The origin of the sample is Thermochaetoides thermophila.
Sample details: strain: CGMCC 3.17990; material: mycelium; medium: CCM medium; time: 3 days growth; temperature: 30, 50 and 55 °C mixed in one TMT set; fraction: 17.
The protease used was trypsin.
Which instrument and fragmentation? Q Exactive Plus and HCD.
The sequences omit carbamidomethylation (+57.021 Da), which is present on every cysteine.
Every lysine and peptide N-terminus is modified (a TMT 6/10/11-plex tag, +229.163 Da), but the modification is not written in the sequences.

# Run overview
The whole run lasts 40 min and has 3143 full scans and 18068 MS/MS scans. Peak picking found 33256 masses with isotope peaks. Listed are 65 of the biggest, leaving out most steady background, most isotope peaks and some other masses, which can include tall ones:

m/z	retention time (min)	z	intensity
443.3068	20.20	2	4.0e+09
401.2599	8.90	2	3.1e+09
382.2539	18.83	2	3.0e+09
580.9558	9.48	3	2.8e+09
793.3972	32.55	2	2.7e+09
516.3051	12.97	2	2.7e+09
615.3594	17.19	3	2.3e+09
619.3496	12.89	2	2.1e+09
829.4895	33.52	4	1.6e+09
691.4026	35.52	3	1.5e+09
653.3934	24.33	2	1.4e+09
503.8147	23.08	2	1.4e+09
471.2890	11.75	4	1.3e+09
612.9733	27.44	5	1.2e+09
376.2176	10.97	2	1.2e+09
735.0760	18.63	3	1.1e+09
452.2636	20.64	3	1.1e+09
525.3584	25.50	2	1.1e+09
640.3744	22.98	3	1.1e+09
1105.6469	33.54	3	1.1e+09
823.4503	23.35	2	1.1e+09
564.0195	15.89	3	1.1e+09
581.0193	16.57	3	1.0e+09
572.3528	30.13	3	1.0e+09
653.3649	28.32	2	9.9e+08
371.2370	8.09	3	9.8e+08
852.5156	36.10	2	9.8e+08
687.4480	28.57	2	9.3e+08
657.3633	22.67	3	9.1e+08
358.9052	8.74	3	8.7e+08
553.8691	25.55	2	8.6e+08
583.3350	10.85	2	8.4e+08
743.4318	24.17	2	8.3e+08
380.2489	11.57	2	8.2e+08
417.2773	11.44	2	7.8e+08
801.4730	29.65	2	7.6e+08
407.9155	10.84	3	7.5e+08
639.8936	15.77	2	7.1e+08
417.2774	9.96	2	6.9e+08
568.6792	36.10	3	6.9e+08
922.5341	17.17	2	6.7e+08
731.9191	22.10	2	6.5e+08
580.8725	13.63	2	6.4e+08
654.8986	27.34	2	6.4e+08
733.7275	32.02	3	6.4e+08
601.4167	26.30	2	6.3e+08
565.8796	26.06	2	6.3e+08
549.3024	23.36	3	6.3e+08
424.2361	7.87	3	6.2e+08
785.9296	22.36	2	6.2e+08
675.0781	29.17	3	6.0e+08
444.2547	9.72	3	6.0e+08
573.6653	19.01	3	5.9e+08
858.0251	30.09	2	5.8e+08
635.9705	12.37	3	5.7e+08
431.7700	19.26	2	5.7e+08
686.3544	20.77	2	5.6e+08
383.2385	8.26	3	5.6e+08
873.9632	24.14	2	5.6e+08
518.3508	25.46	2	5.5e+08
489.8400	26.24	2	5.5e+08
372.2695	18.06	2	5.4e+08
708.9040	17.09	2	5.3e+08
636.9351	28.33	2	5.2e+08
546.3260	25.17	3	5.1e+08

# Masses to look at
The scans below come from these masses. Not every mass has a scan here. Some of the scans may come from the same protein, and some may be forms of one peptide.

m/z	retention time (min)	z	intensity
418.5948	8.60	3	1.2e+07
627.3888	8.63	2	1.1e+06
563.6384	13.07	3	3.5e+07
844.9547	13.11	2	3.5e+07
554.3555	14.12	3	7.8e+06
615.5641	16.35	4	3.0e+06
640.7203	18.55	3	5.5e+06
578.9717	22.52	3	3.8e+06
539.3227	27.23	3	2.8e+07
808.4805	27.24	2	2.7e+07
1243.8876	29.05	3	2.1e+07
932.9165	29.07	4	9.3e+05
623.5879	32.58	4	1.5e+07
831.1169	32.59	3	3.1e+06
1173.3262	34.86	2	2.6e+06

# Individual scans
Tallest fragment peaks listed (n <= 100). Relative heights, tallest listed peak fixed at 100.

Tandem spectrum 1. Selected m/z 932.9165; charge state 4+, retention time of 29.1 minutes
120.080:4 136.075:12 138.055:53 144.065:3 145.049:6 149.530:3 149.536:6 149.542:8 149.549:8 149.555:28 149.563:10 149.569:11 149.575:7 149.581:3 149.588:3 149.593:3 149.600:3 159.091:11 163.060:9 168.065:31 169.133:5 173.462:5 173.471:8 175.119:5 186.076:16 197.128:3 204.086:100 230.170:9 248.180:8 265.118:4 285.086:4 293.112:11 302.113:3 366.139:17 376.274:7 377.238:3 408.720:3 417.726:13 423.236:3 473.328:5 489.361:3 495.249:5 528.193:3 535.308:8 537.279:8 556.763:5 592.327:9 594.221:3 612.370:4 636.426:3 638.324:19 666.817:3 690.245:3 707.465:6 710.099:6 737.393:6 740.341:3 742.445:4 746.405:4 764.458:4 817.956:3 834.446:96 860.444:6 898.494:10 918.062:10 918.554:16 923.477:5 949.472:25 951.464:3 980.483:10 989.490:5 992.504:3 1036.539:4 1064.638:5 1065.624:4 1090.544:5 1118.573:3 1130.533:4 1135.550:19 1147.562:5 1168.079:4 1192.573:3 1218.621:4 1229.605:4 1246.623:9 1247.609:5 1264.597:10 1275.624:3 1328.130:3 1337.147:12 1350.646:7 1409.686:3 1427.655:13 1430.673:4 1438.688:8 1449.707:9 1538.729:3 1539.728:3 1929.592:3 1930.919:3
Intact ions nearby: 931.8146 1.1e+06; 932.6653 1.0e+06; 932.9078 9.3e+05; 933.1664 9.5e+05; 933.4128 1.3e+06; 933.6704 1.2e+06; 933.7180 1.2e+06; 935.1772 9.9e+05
Annotation: 175.119 (y1); 423.236 (y3); 537.279 (y4); 638.324 (y5); 737.393 (y6); 834.446 (y7); 417.726 (y7++); 949.472 (y8); 1135.550 (y9); 1264.597 (y10); 1427.655 (y11); 377.238 (b1); 535.308 (b3); 592.327 (b4); 746.405 (b6); 860.444 (b7); 989.490 (b8); 1090.544 (b9); 1147.562 (b10); 1246.623 (b11); 1409.686 (b12); 1538.729 (b13); 408.720 (y7-H2O++); 1130.533 (b10-NH3); 1229.605 (b11-NH3); 138.055 (HexNAc fragment oxonium); 144.065 (HexNAc fragment oxonium); 168.065 (HexNAc-2H2O oxonium); 186.076 (HexNAc-H2O oxonium); 204.086 (HexNAc oxonium); 366.139 (HexHexNAc oxonium); 528.193 (Hex2HexNAc oxonium); 1337.147 (Y0++); 1438.688 (Y1++); 169.133 (int(PV-CO)); 197.128 (int(PV)); 265.118 (int(YE-CO)); 293.112 (int(YE)); 302.113 (int(WD)); 594.221 (int(YEWD)); 120.080 (imm F); 136.075 (imm Y); 159.091 (imm W); 230.170 (whole tag); 1539.728 (b13 13C)
Peptide call: FGTGPGN(HexNAc2Hex4)ETGVYEWDPVTNTFR with an M+1 precursor
Certainty: 0.90
Other contenders: none

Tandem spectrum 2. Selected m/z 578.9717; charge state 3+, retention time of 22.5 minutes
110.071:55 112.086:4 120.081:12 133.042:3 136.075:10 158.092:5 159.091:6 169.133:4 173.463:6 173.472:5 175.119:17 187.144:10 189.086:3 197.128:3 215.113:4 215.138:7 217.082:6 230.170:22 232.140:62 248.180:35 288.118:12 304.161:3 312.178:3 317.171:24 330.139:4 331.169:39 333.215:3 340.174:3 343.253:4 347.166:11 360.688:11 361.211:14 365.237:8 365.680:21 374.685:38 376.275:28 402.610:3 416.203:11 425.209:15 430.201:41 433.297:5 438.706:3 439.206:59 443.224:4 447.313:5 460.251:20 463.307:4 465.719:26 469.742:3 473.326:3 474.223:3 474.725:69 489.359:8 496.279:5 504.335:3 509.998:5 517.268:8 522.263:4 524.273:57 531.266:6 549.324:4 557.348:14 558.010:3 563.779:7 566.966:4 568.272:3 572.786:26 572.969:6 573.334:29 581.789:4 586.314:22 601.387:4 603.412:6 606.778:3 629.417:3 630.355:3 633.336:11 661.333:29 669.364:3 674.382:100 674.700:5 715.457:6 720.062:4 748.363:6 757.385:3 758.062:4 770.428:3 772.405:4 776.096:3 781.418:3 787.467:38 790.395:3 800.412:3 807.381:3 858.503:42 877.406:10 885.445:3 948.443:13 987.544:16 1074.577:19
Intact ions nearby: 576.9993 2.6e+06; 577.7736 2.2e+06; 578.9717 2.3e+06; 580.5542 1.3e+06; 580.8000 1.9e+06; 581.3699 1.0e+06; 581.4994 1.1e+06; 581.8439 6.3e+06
Annotation: 175.119 (y1); 232.140 (y2); 347.166 (y3); 460.251 (y4); 573.334 (y5); 674.382 (y6); 787.467 (y7); 858.503 (y8); 987.544 (y9); 1074.577 (y10); 361.211 (b1); 524.273 (b2); 661.333 (b3); 331.169 (b3++); 748.363 (b4); 374.685 (b4++); 877.406 (b5); 439.206 (b5++); 948.443 (b6); 474.725 (b6++); 531.266 (b7++); 581.789 (b8++); 158.092 (y1-NH3); 215.113 (y2-NH3); 330.139 (y3-NH3); 443.224 (y4-NH3); 365.680 (b4-H2O++); 430.201 (b5-H2O++); 465.719 (b6-H2O++); 522.263 (b7-H2O++); 572.786 (b8-H2O++); 333.215 (a1); 496.279 (a2); 633.336 (a3); 572.969 (parent-H2O+++); 187.144 (int(IT-CO)); 189.086 (int(SE-CO)); 197.128 (int(IT-H2O)); 215.138 (int(IT)); 217.082 (int(SE)); 288.118 (int(SEA)); 110.071 (imm H); 112.086 (imm R-NH3); 136.075 (imm Y); 230.170 (whole tag)
Peptide call: MYHSEAITLLDGR
Certainty: 0.99
Other contenders: none

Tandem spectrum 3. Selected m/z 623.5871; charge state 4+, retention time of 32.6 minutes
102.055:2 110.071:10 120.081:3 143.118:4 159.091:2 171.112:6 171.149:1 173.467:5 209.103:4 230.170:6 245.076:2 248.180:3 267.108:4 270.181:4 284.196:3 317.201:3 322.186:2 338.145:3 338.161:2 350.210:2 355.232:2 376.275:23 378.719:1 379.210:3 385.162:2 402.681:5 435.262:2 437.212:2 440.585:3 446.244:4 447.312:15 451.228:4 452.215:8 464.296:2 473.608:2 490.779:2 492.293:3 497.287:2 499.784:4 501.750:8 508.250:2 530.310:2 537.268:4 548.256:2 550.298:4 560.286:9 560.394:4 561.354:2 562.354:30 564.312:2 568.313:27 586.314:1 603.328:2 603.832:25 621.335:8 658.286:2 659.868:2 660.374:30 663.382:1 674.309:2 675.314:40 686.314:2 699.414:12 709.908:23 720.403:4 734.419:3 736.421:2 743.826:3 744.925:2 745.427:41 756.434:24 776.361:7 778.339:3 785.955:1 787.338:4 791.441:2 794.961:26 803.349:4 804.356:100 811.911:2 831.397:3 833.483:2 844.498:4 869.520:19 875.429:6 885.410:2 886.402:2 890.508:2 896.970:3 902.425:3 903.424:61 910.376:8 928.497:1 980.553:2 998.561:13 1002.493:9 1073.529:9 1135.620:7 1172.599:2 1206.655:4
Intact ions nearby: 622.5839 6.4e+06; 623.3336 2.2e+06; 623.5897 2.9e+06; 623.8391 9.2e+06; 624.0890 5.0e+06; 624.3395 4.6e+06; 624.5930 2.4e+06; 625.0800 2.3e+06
Annotation: 376.275 (y1); 562.354 (y2); 699.414 (y3); 350.210 (y3++); 756.434 (y4); 378.719 (y4++); 869.520 (y5); 435.262 (y5++); 998.561 (y6); 499.784 (y6++); 1135.620 (y7); 568.313 (y7++); 379.210 (y7+++); 1206.655 (y8); 603.832 (y8++); 660.374 (y9++); 440.585 (y9+++); 709.908 (y10++); 473.608 (y10+++); 745.427 (y11++); 497.287 (y11+++); 794.961 (y12++); 530.310 (y12+++); 844.498 (y13++); 317.201 (b1); 446.244 (b2); 560.286 (b3); 675.314 (b4); 804.356 (b5); 903.424 (b6); 1002.493 (b7); 1073.529 (b8); 1172.599 (b9); 811.911 (b13++); 896.970 (b15++); 980.553 (y6-H2O); 490.779 (y6-H2O++); 736.421 (y11-H2O++); 785.955 (y12-H2O++); 658.286 (b4-NH3); 885.410 (b6-H2O); 886.402 (b6-NH3); 776.361 (a5); 875.429 (a6); 143.118 (int(VA-CO)); 171.112 (int(VA)); 209.103 (int(AH)); 245.076 (int(DE)); 267.108 (int(HE)); 270.181 (int(VVA)); 284.196 (int(AVL)); 322.186 (int(LAH)); 338.145 (int(AHE)); 355.232 (int(AVLA)); 437.212 (int(HELG)); 451.228 (int(LAHE)); 102.055 (imm E); 110.071 (imm H); 159.091 (imm W); 230.170 (whole tag)
Peptide call: SENDEVVAVLAHELGHWK
Certainty: 0.99
Other contenders: none

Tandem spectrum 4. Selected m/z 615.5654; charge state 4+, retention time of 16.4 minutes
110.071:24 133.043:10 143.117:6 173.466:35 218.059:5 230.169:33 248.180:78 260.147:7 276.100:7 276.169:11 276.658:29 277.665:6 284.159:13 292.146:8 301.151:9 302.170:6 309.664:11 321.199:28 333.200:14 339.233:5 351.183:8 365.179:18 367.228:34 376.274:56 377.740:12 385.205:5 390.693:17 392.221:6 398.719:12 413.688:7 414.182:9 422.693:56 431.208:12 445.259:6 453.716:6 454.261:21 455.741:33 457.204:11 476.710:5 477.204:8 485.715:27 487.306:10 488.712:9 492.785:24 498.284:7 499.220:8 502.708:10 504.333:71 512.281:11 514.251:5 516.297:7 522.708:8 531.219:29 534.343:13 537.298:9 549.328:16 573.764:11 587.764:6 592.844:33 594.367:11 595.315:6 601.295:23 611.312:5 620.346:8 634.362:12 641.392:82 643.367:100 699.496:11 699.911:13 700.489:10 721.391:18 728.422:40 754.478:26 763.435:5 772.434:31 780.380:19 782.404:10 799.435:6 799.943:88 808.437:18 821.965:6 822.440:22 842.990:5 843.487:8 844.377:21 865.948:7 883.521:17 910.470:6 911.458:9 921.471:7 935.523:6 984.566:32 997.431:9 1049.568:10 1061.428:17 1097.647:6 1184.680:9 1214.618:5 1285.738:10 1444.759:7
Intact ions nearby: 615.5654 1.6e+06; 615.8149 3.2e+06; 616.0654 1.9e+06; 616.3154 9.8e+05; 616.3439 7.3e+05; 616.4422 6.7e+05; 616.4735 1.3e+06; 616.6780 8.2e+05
Annotation: 376.274 (y1); 504.333 (y2); 641.392 (y3); 321.199 (y3++); 754.478 (y4); 377.740 (y4++); 883.521 (y5); 984.566 (y6); 492.785 (y6++); 1097.647 (y7); 549.328 (y7++); 1184.680 (y8); 592.844 (y8++); 1285.738 (y9); 643.367 (y9++); 699.911 (y10++); 728.422 (y11++); 808.437 (y12++); 865.948 (y13++); 367.228 (b1); 454.261 (b2); 601.295 (b3); 301.151 (b3++); 365.179 (b4++); 844.377 (b5); 422.693 (b5++); 502.708 (b6++); 1061.428 (b7); 531.219 (b7++); 587.764 (b8++); 487.306 (y2-NH3); 634.362 (y9-H2O++); 799.435 (y12-H2O++); 921.471 (y14-NH3++); 537.298 (b3-CH4SO); 292.146 (b3-H2O++); 780.380 (b5-CH4SO); 413.688 (b5-H2O++); 414.182 (b5-NH3++); 997.431 (b7-CH4SO); 522.708 (b7-NH3++); 339.233 (a1); 611.312 (parent-NH3++++); 218.059 (int(CG)); 276.100 (int(M(ox)Q)); 284.159 (int(ITS-H2O)); 302.170 (int(ITS)); 110.071 (imm H); 133.043 (imm C(cam)); 230.169 (whole tag)
Peptide call: HSM(ox)QDCGITSLTELHQK
Certainty: 0.99
Other contenders: none

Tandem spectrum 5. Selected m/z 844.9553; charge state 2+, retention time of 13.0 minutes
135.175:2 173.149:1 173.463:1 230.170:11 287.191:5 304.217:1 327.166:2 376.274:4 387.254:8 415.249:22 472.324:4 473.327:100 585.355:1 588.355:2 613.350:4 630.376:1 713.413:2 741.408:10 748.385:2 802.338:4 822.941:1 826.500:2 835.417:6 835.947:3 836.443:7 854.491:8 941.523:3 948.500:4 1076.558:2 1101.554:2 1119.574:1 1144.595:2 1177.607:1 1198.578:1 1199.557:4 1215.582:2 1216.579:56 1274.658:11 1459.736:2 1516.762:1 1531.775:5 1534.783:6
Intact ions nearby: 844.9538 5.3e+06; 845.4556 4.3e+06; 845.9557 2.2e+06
Annotation: 376.274 (y1); 473.327 (y2); 588.355 (y3); 748.385 (y4); 835.417 (y5); 948.500 (y6); 1076.558 (y7); 1177.607 (y8); 1274.658 (y9); 287.191 (b1); 415.249 (b2); 613.350 (b4); 741.408 (b5); 854.491 (b6); 941.523 (b7); 1101.554 (b8); 1216.579 (b9); 1198.578 (b9-H2O); 1199.557 (b9-NH3); 387.254 (a2); 585.355 (a4); 713.413 (a5); 826.500 (a6); 835.947 (parent-H2O++); 836.443 (parent-NH3++); 327.166 (int(QPT)); 230.170 (whole tag)
Peptide call: GQPTQLSCDPK
Certainty: 0.99
Other contenders: none

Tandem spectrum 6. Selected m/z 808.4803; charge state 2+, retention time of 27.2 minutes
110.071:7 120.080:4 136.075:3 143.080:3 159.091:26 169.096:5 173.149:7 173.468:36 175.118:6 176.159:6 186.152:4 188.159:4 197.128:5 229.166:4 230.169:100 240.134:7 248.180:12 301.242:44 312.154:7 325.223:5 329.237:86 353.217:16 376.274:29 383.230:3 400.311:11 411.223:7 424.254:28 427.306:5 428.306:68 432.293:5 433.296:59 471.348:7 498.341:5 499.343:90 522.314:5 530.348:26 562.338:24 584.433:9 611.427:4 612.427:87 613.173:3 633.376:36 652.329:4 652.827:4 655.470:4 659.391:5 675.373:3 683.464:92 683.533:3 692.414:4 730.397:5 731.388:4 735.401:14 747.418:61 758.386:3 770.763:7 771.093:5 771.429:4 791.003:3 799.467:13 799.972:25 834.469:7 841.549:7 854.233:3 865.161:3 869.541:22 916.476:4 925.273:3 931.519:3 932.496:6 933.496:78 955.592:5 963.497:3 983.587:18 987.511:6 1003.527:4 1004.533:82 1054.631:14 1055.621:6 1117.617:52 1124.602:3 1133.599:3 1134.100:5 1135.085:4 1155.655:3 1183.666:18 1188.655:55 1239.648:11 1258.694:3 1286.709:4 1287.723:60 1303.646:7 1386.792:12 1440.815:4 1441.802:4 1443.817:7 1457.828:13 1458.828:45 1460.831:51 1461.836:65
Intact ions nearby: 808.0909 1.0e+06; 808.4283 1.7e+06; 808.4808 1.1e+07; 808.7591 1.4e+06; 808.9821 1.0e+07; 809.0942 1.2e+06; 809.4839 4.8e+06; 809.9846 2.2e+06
Annotation: 376.274 (y1); 433.296 (y2); 562.338 (y3); 633.376 (y4); 747.418 (y5); 933.496 (y6); 1004.533 (y7); 1117.617 (y8); 1188.655 (y9); 1287.723 (y10); 329.237 (b1); 428.306 (b2); 499.343 (b3); 612.427 (b4); 683.464 (b5); 869.541 (b6); 983.587 (b7); 1054.631 (b8); 1183.666 (b9); 730.397 (y5-NH3); 916.476 (y6-NH3); 987.511 (y7-NH3); 301.242 (a1); 400.311 (a2); 471.348 (a3); 584.433 (a4); 655.470 (a5); 841.549 (a6); 955.592 (a7); 799.972 (parent-NH3++); 159.091 (imm W); 230.169 (whole tag)
Peptide call: VVALAWNAEGK
Certainty: 0.99
Other contenders: none

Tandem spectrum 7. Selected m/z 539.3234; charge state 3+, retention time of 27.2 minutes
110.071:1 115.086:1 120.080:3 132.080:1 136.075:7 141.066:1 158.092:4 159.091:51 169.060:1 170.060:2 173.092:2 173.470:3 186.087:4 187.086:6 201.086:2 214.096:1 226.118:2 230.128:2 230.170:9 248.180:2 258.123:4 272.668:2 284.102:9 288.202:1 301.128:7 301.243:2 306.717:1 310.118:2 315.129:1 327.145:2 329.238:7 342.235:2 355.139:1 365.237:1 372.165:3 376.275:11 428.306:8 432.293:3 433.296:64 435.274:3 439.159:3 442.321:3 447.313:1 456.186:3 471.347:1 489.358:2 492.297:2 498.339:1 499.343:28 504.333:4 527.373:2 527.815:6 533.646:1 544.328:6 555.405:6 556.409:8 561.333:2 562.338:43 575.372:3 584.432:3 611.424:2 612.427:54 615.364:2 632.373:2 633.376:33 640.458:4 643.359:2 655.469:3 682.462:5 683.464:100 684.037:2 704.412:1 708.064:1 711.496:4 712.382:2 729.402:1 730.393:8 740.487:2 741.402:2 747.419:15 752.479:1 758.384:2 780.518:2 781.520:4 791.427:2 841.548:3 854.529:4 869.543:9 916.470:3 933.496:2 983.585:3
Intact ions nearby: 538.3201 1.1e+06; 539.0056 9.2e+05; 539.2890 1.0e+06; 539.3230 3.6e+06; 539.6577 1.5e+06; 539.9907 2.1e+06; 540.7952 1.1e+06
Same neutral mass as scan 6, in a different charge state and at about the same time. The peaks in common include that scan's b6, b7, y1, y2, y3, y4, y5 and y6.
Annotation: 376.275 (y1); 433.296 (y2); 562.338 (y3); 633.376 (y4); 747.419 (y5); 933.496 (y6); 329.238 (b1); 428.306 (b2); 499.343 (b3); 612.427 (b4); 683.464 (b5); 869.543 (b6); 983.585 (b7); 544.328 (y3-H2O); 272.668 (y3-H2O++); 615.364 (y4-H2O); 729.402 (y5-H2O); 730.393 (y5-NH3); 916.470 (y6-NH3); 301.243 (a1); 471.347 (a3); 584.432 (a4); 655.469 (a5); 841.548 (a6); 533.646 (parent-NH3+++); 158.092 (int(NA-CO)); 173.092 (int(AE-CO)); 186.087 (int(NA)); 201.086 (int(AE)); 230.128 (int(AW-CO)); 258.123 (int(AW)); 301.128 (int(WN)); 315.129 (int(NAE)); 372.165 (int(AWN)); 159.091 (imm W); 230.170 (whole tag)
Peptide call: VVALAWNAEGK
Certainty: 0.99
Other contenders: none
Likely also present: LAILAAQEAGAK, charge 3, m/z 538.67; its peaks: 447.313 (y2); 504.333 (y3); 527.373 (b3); 575.372 (y4); 640.458 (b4); 704.412 (y5); 711.496 (b5)

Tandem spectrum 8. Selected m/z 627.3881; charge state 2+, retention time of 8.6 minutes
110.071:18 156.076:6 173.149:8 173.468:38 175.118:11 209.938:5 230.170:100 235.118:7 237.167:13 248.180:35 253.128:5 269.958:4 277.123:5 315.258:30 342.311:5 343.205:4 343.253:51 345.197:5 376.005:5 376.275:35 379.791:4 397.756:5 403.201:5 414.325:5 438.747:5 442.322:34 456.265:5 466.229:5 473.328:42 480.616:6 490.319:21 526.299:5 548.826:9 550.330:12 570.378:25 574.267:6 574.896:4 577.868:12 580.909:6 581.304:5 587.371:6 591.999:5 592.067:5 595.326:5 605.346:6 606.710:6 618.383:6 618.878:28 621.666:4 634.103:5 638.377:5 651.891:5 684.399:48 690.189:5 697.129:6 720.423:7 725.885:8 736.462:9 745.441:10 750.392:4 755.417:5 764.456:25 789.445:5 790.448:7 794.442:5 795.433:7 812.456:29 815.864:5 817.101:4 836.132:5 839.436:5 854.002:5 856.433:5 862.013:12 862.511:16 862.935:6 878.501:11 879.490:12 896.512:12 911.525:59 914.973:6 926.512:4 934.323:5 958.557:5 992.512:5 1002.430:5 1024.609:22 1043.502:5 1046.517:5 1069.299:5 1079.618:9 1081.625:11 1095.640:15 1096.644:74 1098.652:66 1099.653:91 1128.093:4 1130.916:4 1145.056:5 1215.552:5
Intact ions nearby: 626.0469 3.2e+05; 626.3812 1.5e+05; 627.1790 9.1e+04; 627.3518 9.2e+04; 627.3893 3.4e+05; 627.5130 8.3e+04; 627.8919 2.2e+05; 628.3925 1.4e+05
Annotation: 376.275 (y1); 490.319 (y2); 684.399 (y4); 812.456 (y5); 911.525 (y6); 456.265 (y6++); 343.253 (b1); 442.322 (b2); 570.378 (b3); 764.456 (b5); 878.501 (b6); 795.433 (y5-NH3); 315.258 (a1); 414.325 (a2); 736.462 (a5); 618.383 (parent-H2O++); 618.878 (parent-NH3++); 110.071 (imm H); 230.170 (whole tag)
Peptide call: IVQGHNK
Certainty: 0.90
Other contenders: none

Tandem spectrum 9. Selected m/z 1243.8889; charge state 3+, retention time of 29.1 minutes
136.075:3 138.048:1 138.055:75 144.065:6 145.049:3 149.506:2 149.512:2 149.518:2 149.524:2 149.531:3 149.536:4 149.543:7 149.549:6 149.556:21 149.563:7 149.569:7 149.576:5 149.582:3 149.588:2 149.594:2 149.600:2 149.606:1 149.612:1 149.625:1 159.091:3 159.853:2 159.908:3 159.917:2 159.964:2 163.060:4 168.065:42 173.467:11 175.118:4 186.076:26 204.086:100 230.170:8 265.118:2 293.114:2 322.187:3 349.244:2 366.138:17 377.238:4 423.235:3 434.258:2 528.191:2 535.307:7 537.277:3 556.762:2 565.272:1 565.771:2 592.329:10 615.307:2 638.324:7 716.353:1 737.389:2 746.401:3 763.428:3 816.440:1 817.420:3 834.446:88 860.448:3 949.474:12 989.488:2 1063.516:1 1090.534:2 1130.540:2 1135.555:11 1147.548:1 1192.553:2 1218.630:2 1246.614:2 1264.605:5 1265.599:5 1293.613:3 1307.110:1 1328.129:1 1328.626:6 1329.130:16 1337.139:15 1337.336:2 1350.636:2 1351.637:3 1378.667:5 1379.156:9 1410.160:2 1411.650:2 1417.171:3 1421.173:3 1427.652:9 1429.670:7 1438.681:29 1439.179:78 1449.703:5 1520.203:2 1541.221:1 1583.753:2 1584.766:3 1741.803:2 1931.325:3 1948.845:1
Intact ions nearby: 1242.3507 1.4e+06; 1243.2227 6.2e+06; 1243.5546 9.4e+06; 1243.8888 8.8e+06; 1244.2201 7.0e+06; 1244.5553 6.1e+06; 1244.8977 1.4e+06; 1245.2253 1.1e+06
Annotation: 175.118 (y1); 322.187 (y2); 423.235 (y3); 537.277 (y4); 638.324 (y5); 737.389 (y6); 834.446 (y7); 949.474 (y8); 1135.555 (y9); 1264.605 (y10); 1427.652 (y11); 1583.753 (y13); 377.238 (b1); 434.258 (b2); 535.307 (b3); 592.329 (b4); 746.401 (b6); 860.448 (b7); 989.488 (b8); 1090.534 (b9); 1147.548 (b10); 1246.614 (b11); 816.440 (y7-H2O); 817.420 (y7-NH3); 1130.540 (b10-NH3); 349.244 (a1); 1218.630 (a11); 138.055 (HexNAc fragment oxonium); 144.065 (HexNAc fragment oxonium); 168.065 (HexNAc-2H2O oxonium); 186.076 (HexNAc-H2O oxonium); 204.086 (HexNAc oxonium); 366.138 (HexHexNAc oxonium); 528.191 (Hex2HexNAc oxonium); 1337.139 (Y0++); 1438.681 (Y1++); 265.118 (int(YE-CO)); 293.114 (int(YE)); 136.075 (imm Y); 159.091 (imm W); 230.170 (whole tag); 1265.599 (y10 13C); 1439.179 (Y1++ 13C); 1584.766 (y13 13C)
Peptide call: FGTGPGN(HexNAc2Hex4)ETGVYEWDPVTNTFR with an M+2 precursor
Certainty: 0.90
Other contenders: none

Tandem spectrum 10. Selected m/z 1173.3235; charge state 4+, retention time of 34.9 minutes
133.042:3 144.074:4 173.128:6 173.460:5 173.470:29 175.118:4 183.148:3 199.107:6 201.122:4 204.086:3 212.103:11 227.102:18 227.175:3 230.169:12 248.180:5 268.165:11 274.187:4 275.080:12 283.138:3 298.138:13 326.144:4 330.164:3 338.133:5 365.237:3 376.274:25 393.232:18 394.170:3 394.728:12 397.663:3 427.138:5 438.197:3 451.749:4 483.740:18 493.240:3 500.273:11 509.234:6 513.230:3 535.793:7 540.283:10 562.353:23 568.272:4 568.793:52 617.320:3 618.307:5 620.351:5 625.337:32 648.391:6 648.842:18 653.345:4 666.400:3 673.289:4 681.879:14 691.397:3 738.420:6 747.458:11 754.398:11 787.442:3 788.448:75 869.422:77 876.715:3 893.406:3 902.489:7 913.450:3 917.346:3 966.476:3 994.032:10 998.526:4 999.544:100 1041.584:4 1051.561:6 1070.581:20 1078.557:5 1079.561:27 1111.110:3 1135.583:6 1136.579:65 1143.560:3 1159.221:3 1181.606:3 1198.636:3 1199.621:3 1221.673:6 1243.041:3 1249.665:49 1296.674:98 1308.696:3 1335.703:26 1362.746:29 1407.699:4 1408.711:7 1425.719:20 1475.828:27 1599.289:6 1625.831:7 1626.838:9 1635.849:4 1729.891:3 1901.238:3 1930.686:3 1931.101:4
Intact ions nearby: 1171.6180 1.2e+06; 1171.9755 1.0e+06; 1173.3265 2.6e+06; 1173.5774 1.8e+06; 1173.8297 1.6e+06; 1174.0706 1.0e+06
Annotation: 376.274 (y1); 562.353 (y2); 691.397 (y3); 788.448 (y4); 394.728 (y4++); 902.489 (y5); 451.749 (y5++); 999.544 (y6); 500.273 (y6++); 1070.581 (y7); 535.793 (y7++); 1199.621 (y8); 1296.674 (y9); 648.842 (y9++); 1425.719 (y10); 1625.831 (y12); 393.232 (b1); 653.345 (b3); 754.398 (b4); 869.422 (b5); 966.476 (b6); 1079.561 (b7); 1136.579 (b8); 1249.665 (b9); 1362.746 (b10); 1475.828 (b11); 1635.849 (b12); 1181.606 (y8-H2O); 1407.699 (y10-H2O); 365.237 (a1); 1051.561 (a7); 1221.673 (a9); 173.128 (int(SI-CO)); 199.107 (int(EP-CO)); 201.122 (int(SI)); 212.103 (int(PN)); 227.102 (int(EP)); 227.175 (int(IL)); 268.165 (int(PLG)); 275.080 (int(NC)); 283.138 (int(APN)); 298.138 (int(PEA)); 326.144 (int(GPGN)); 330.164 (int(SIE)); 438.197 (int(PNPE)); 509.234 (int(PEAPN)); 568.272 (int(PGNALD)); 133.042 (imm C(cam)); 230.169 (whole tag); 1408.711 (y10-H2O 13C); 1626.838 (y12 13C)
Peptide call: YPYTDPLGILICGGSTEGPGNALDNCVSIEPEAPNPEWK with an M+1 precursor
Certainty: 0.50
Other contenders: YPYTDPLGILICGGSTEGPGN(deam)ALDNCVSIEPEAPNPEWK [0.25]; YPYTDPLGILICGGSTEGPGNALDN(deam)CVSIEPEAPNPEWK [0.25]
A deamidated peptide is hard to tell from a heavier isotope of the unmodified one.

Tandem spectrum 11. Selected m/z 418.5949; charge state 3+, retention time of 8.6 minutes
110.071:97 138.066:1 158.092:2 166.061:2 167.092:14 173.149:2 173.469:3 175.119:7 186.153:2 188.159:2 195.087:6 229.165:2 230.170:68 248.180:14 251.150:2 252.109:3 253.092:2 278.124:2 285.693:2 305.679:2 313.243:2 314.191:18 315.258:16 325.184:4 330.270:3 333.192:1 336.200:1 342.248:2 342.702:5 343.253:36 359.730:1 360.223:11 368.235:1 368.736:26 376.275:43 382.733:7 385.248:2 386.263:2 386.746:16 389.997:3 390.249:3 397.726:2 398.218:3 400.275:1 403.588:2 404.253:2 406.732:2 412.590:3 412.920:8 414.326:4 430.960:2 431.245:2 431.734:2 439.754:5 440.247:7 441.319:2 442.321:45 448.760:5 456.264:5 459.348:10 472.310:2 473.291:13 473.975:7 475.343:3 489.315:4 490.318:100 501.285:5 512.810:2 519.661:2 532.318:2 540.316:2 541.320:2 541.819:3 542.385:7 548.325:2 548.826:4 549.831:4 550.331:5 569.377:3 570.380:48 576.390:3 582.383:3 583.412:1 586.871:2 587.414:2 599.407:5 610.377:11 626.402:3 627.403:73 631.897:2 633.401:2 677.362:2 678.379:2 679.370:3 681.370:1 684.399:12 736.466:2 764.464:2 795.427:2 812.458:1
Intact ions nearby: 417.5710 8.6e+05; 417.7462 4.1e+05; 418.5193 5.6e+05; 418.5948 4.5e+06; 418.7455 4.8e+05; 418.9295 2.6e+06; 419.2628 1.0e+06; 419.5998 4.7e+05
Same neutral mass as scan 8, in a different charge state and at about the same time. Shared peaks include that scan's b2, b3, b5, y1, y2, y4, y5 and y6++.
Annotation: 376.275 (y1); 490.318 (y2); 314.191 (y3++); 684.399 (y4); 342.702 (y4++); 812.458 (y5); 406.732 (y5++); 456.264 (y6++); 343.253 (b1); 442.321 (b2); 570.380 (b3); 627.403 (b4); 764.464 (b5); 382.733 (b5++); 439.754 (b6++); 472.310 (y2-H2O); 473.291 (y2-NH3); 305.679 (y3-NH3++); 795.427 (y5-NH3); 398.218 (y5-NH3++); 610.377 (b4-NH3); 431.245 (b6-NH3++); 315.258 (a1); 414.326 (a2); 542.385 (a3); 599.407 (a4); 736.466 (a5); 412.590 (parent-H2O+++); 412.920 (parent-NH3+++); 167.092 (int(GH-CO)); 195.087 (int(GH)); 252.109 (int(HN)); 110.071 (imm H); 230.170 (whole tag)
Peptide call: IVQGHNK
Certainty: 0.99
Other contenders: none

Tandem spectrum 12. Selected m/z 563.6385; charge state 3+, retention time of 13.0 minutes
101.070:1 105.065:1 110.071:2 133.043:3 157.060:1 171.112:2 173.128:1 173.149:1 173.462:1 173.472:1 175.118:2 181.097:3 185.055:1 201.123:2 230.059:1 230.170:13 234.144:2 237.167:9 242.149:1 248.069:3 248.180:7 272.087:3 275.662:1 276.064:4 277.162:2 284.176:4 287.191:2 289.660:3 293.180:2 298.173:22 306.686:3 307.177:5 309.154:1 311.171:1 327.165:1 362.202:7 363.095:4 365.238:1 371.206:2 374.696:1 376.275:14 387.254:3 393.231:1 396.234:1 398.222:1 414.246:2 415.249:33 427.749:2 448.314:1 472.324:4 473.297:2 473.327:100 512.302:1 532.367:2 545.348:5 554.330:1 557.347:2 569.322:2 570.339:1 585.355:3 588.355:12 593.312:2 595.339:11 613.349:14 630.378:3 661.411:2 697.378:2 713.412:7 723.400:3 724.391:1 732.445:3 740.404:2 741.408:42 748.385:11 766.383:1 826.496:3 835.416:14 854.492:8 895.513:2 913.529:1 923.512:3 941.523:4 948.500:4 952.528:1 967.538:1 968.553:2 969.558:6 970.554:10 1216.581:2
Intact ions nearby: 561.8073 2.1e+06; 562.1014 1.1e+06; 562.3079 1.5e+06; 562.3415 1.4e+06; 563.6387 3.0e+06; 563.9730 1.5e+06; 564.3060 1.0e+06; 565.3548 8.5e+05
Same neutral mass as scan 5, at another charge and at about the same time. The peaks in common include that scan's b7, b9, y1, y2, y3, y4, y5 and y6.
Annotation: 376.275 (y1); 473.327 (y2); 237.167 (y2++); 588.355 (y3); 748.385 (y4); 374.696 (y4++); 835.416 (y5); 948.500 (y6); 287.191 (b1); 415.249 (b2); 512.302 (b3); 613.349 (b4); 741.408 (b5); 854.492 (b6); 941.523 (b7); 1216.581 (b9); 570.339 (y3-H2O); 398.222 (b2-NH3); 595.339 (b4-H2O); 723.400 (b5-H2O); 923.512 (b7-H2O); 387.254 (a2); 585.355 (a4); 713.412 (a5); 826.496 (a6); 913.529 (a7); 173.128 (int(LS-CO)); 201.123 (int(LS)); 230.059 (int(SC-H2O)); 242.149 (int(QL)); 248.069 (int(SC)); 276.064 (int(CD)); 309.154 (int(QPT-H2O)); 327.165 (int(QPT)); 363.095 (int(SCD)); 101.070 (imm Q); 133.043 (imm C(cam)); 230.170 (whole tag)
Peptide call: GQPTQLSCDPK
Certainty: 0.99
Other contenders: none

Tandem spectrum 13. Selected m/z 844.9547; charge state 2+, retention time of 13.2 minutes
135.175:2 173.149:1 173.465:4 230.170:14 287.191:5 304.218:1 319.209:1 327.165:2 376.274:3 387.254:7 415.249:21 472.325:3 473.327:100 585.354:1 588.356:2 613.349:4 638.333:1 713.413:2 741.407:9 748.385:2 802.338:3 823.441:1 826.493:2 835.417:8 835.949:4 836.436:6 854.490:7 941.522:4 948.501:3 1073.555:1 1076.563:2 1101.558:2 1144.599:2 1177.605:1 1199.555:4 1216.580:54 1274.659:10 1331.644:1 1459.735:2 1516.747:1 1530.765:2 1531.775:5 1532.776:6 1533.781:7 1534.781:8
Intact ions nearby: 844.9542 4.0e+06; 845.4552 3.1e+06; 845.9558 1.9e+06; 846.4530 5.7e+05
Same neutral mass as scan 12, at another charge and at about the same time. Recurring here: scan 12's b7, b9, y1, y2, y3, y4, y5 and y6.
Annotation: 376.274 (y1); 473.327 (y2); 588.356 (y3); 748.385 (y4); 835.417 (y5); 948.501 (y6); 1076.563 (y7); 1177.605 (y8); 1274.659 (y9); 287.191 (b1); 415.249 (b2); 613.349 (b4); 741.407 (b5); 854.490 (b6); 941.522 (b7); 1101.558 (b8); 1216.580 (b9); 1199.555 (b9-NH3); 387.254 (a2); 585.354 (a4); 713.413 (a5); 826.493 (a6); 1073.555 (a8); 835.949 (parent-H2O++); 836.436 (parent-NH3++); 327.165 (int(QPT)); 230.170 (whole tag)
Peptide call: GQPTQLSCDPK
Certainty: 0.99
Other contenders: none

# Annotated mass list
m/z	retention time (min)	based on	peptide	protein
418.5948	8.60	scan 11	IVQGHNK	Putative actin cortical patch component protein (G0S9J1)
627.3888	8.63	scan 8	IVQGHNK	Putative actin cortical patch component protein (G0S9J1)
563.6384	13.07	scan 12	GQPTQLSCDPK	Putative actin cortical patch component protein (G0S9J1)
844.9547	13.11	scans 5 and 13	GQPTQLSCDPK	Putative actin cortical patch component protein (G0S9J1)
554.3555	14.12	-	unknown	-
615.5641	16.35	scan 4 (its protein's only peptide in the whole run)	HSM(ox)QDCGITSLTELHQK	Inosine-5'-monophosphate dehydrogenase (G0SF13) (rests on one peptide)
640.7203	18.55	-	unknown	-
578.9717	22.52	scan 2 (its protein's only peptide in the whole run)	MYHSEAITLLDGR	Glyoxal oxidase-like protein (G0SBL0) (rests on one peptide)
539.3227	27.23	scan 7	VVALAWNAEGK	Putative actin cortical patch component protein (G0S9J1)
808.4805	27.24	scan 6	VVALAWNAEGK	Putative actin cortical patch component protein (G0S9J1)
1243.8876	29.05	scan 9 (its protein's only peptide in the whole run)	FGTGPGN(HexNAc2Hex4)ETGVYEWDPVTNTFR with an M+2 precursor	Glyoxal oxidase-like protein (G0SBL0) (rests on one peptide)
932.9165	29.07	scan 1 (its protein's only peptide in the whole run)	FGTGPGN(HexNAc2Hex4)ETGVYEWDPVTNTFR with an M+1 precursor	Glyoxal oxidase-like protein (G0SBL0) (rests on one peptide)
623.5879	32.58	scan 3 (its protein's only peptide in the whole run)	SENDEVVAVLAHELGHWK	Ste24 endopeptidase (G0SG88) (rests on one peptide)
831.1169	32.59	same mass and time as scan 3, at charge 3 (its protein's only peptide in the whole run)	SENDEVVAVLAHELGHWK	Ste24 endopeptidase (G0SG88) (rests on one peptide)
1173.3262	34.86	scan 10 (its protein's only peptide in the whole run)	YPYTDPLGILICGGSTEGPGNALDNCVSIEPEAPNPEWK with an M+1 precursor (uncertain)	Glyoxal oxidase-like protein (G0SBL0) (rests on one peptide)

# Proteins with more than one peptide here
- Scans 1, 2, 9 and 10: 3 peptides of Glyoxal oxidase-like protein (CTHT_0053960, G0SBL0, Chaetomium thermophilum). These scans cover residues 638-659, 843-881 and 949-961 of its 1111 residues.
- Scans 5, 6, 7, 8, 11, 12 and 13: 3 peptides of Putative actin cortical patch component protein (CTHT_0046070, G0S9J1, Chaetomium thermophilum). These scans cover residues 18-28, 320-326 and 541-551 of its 613 residues.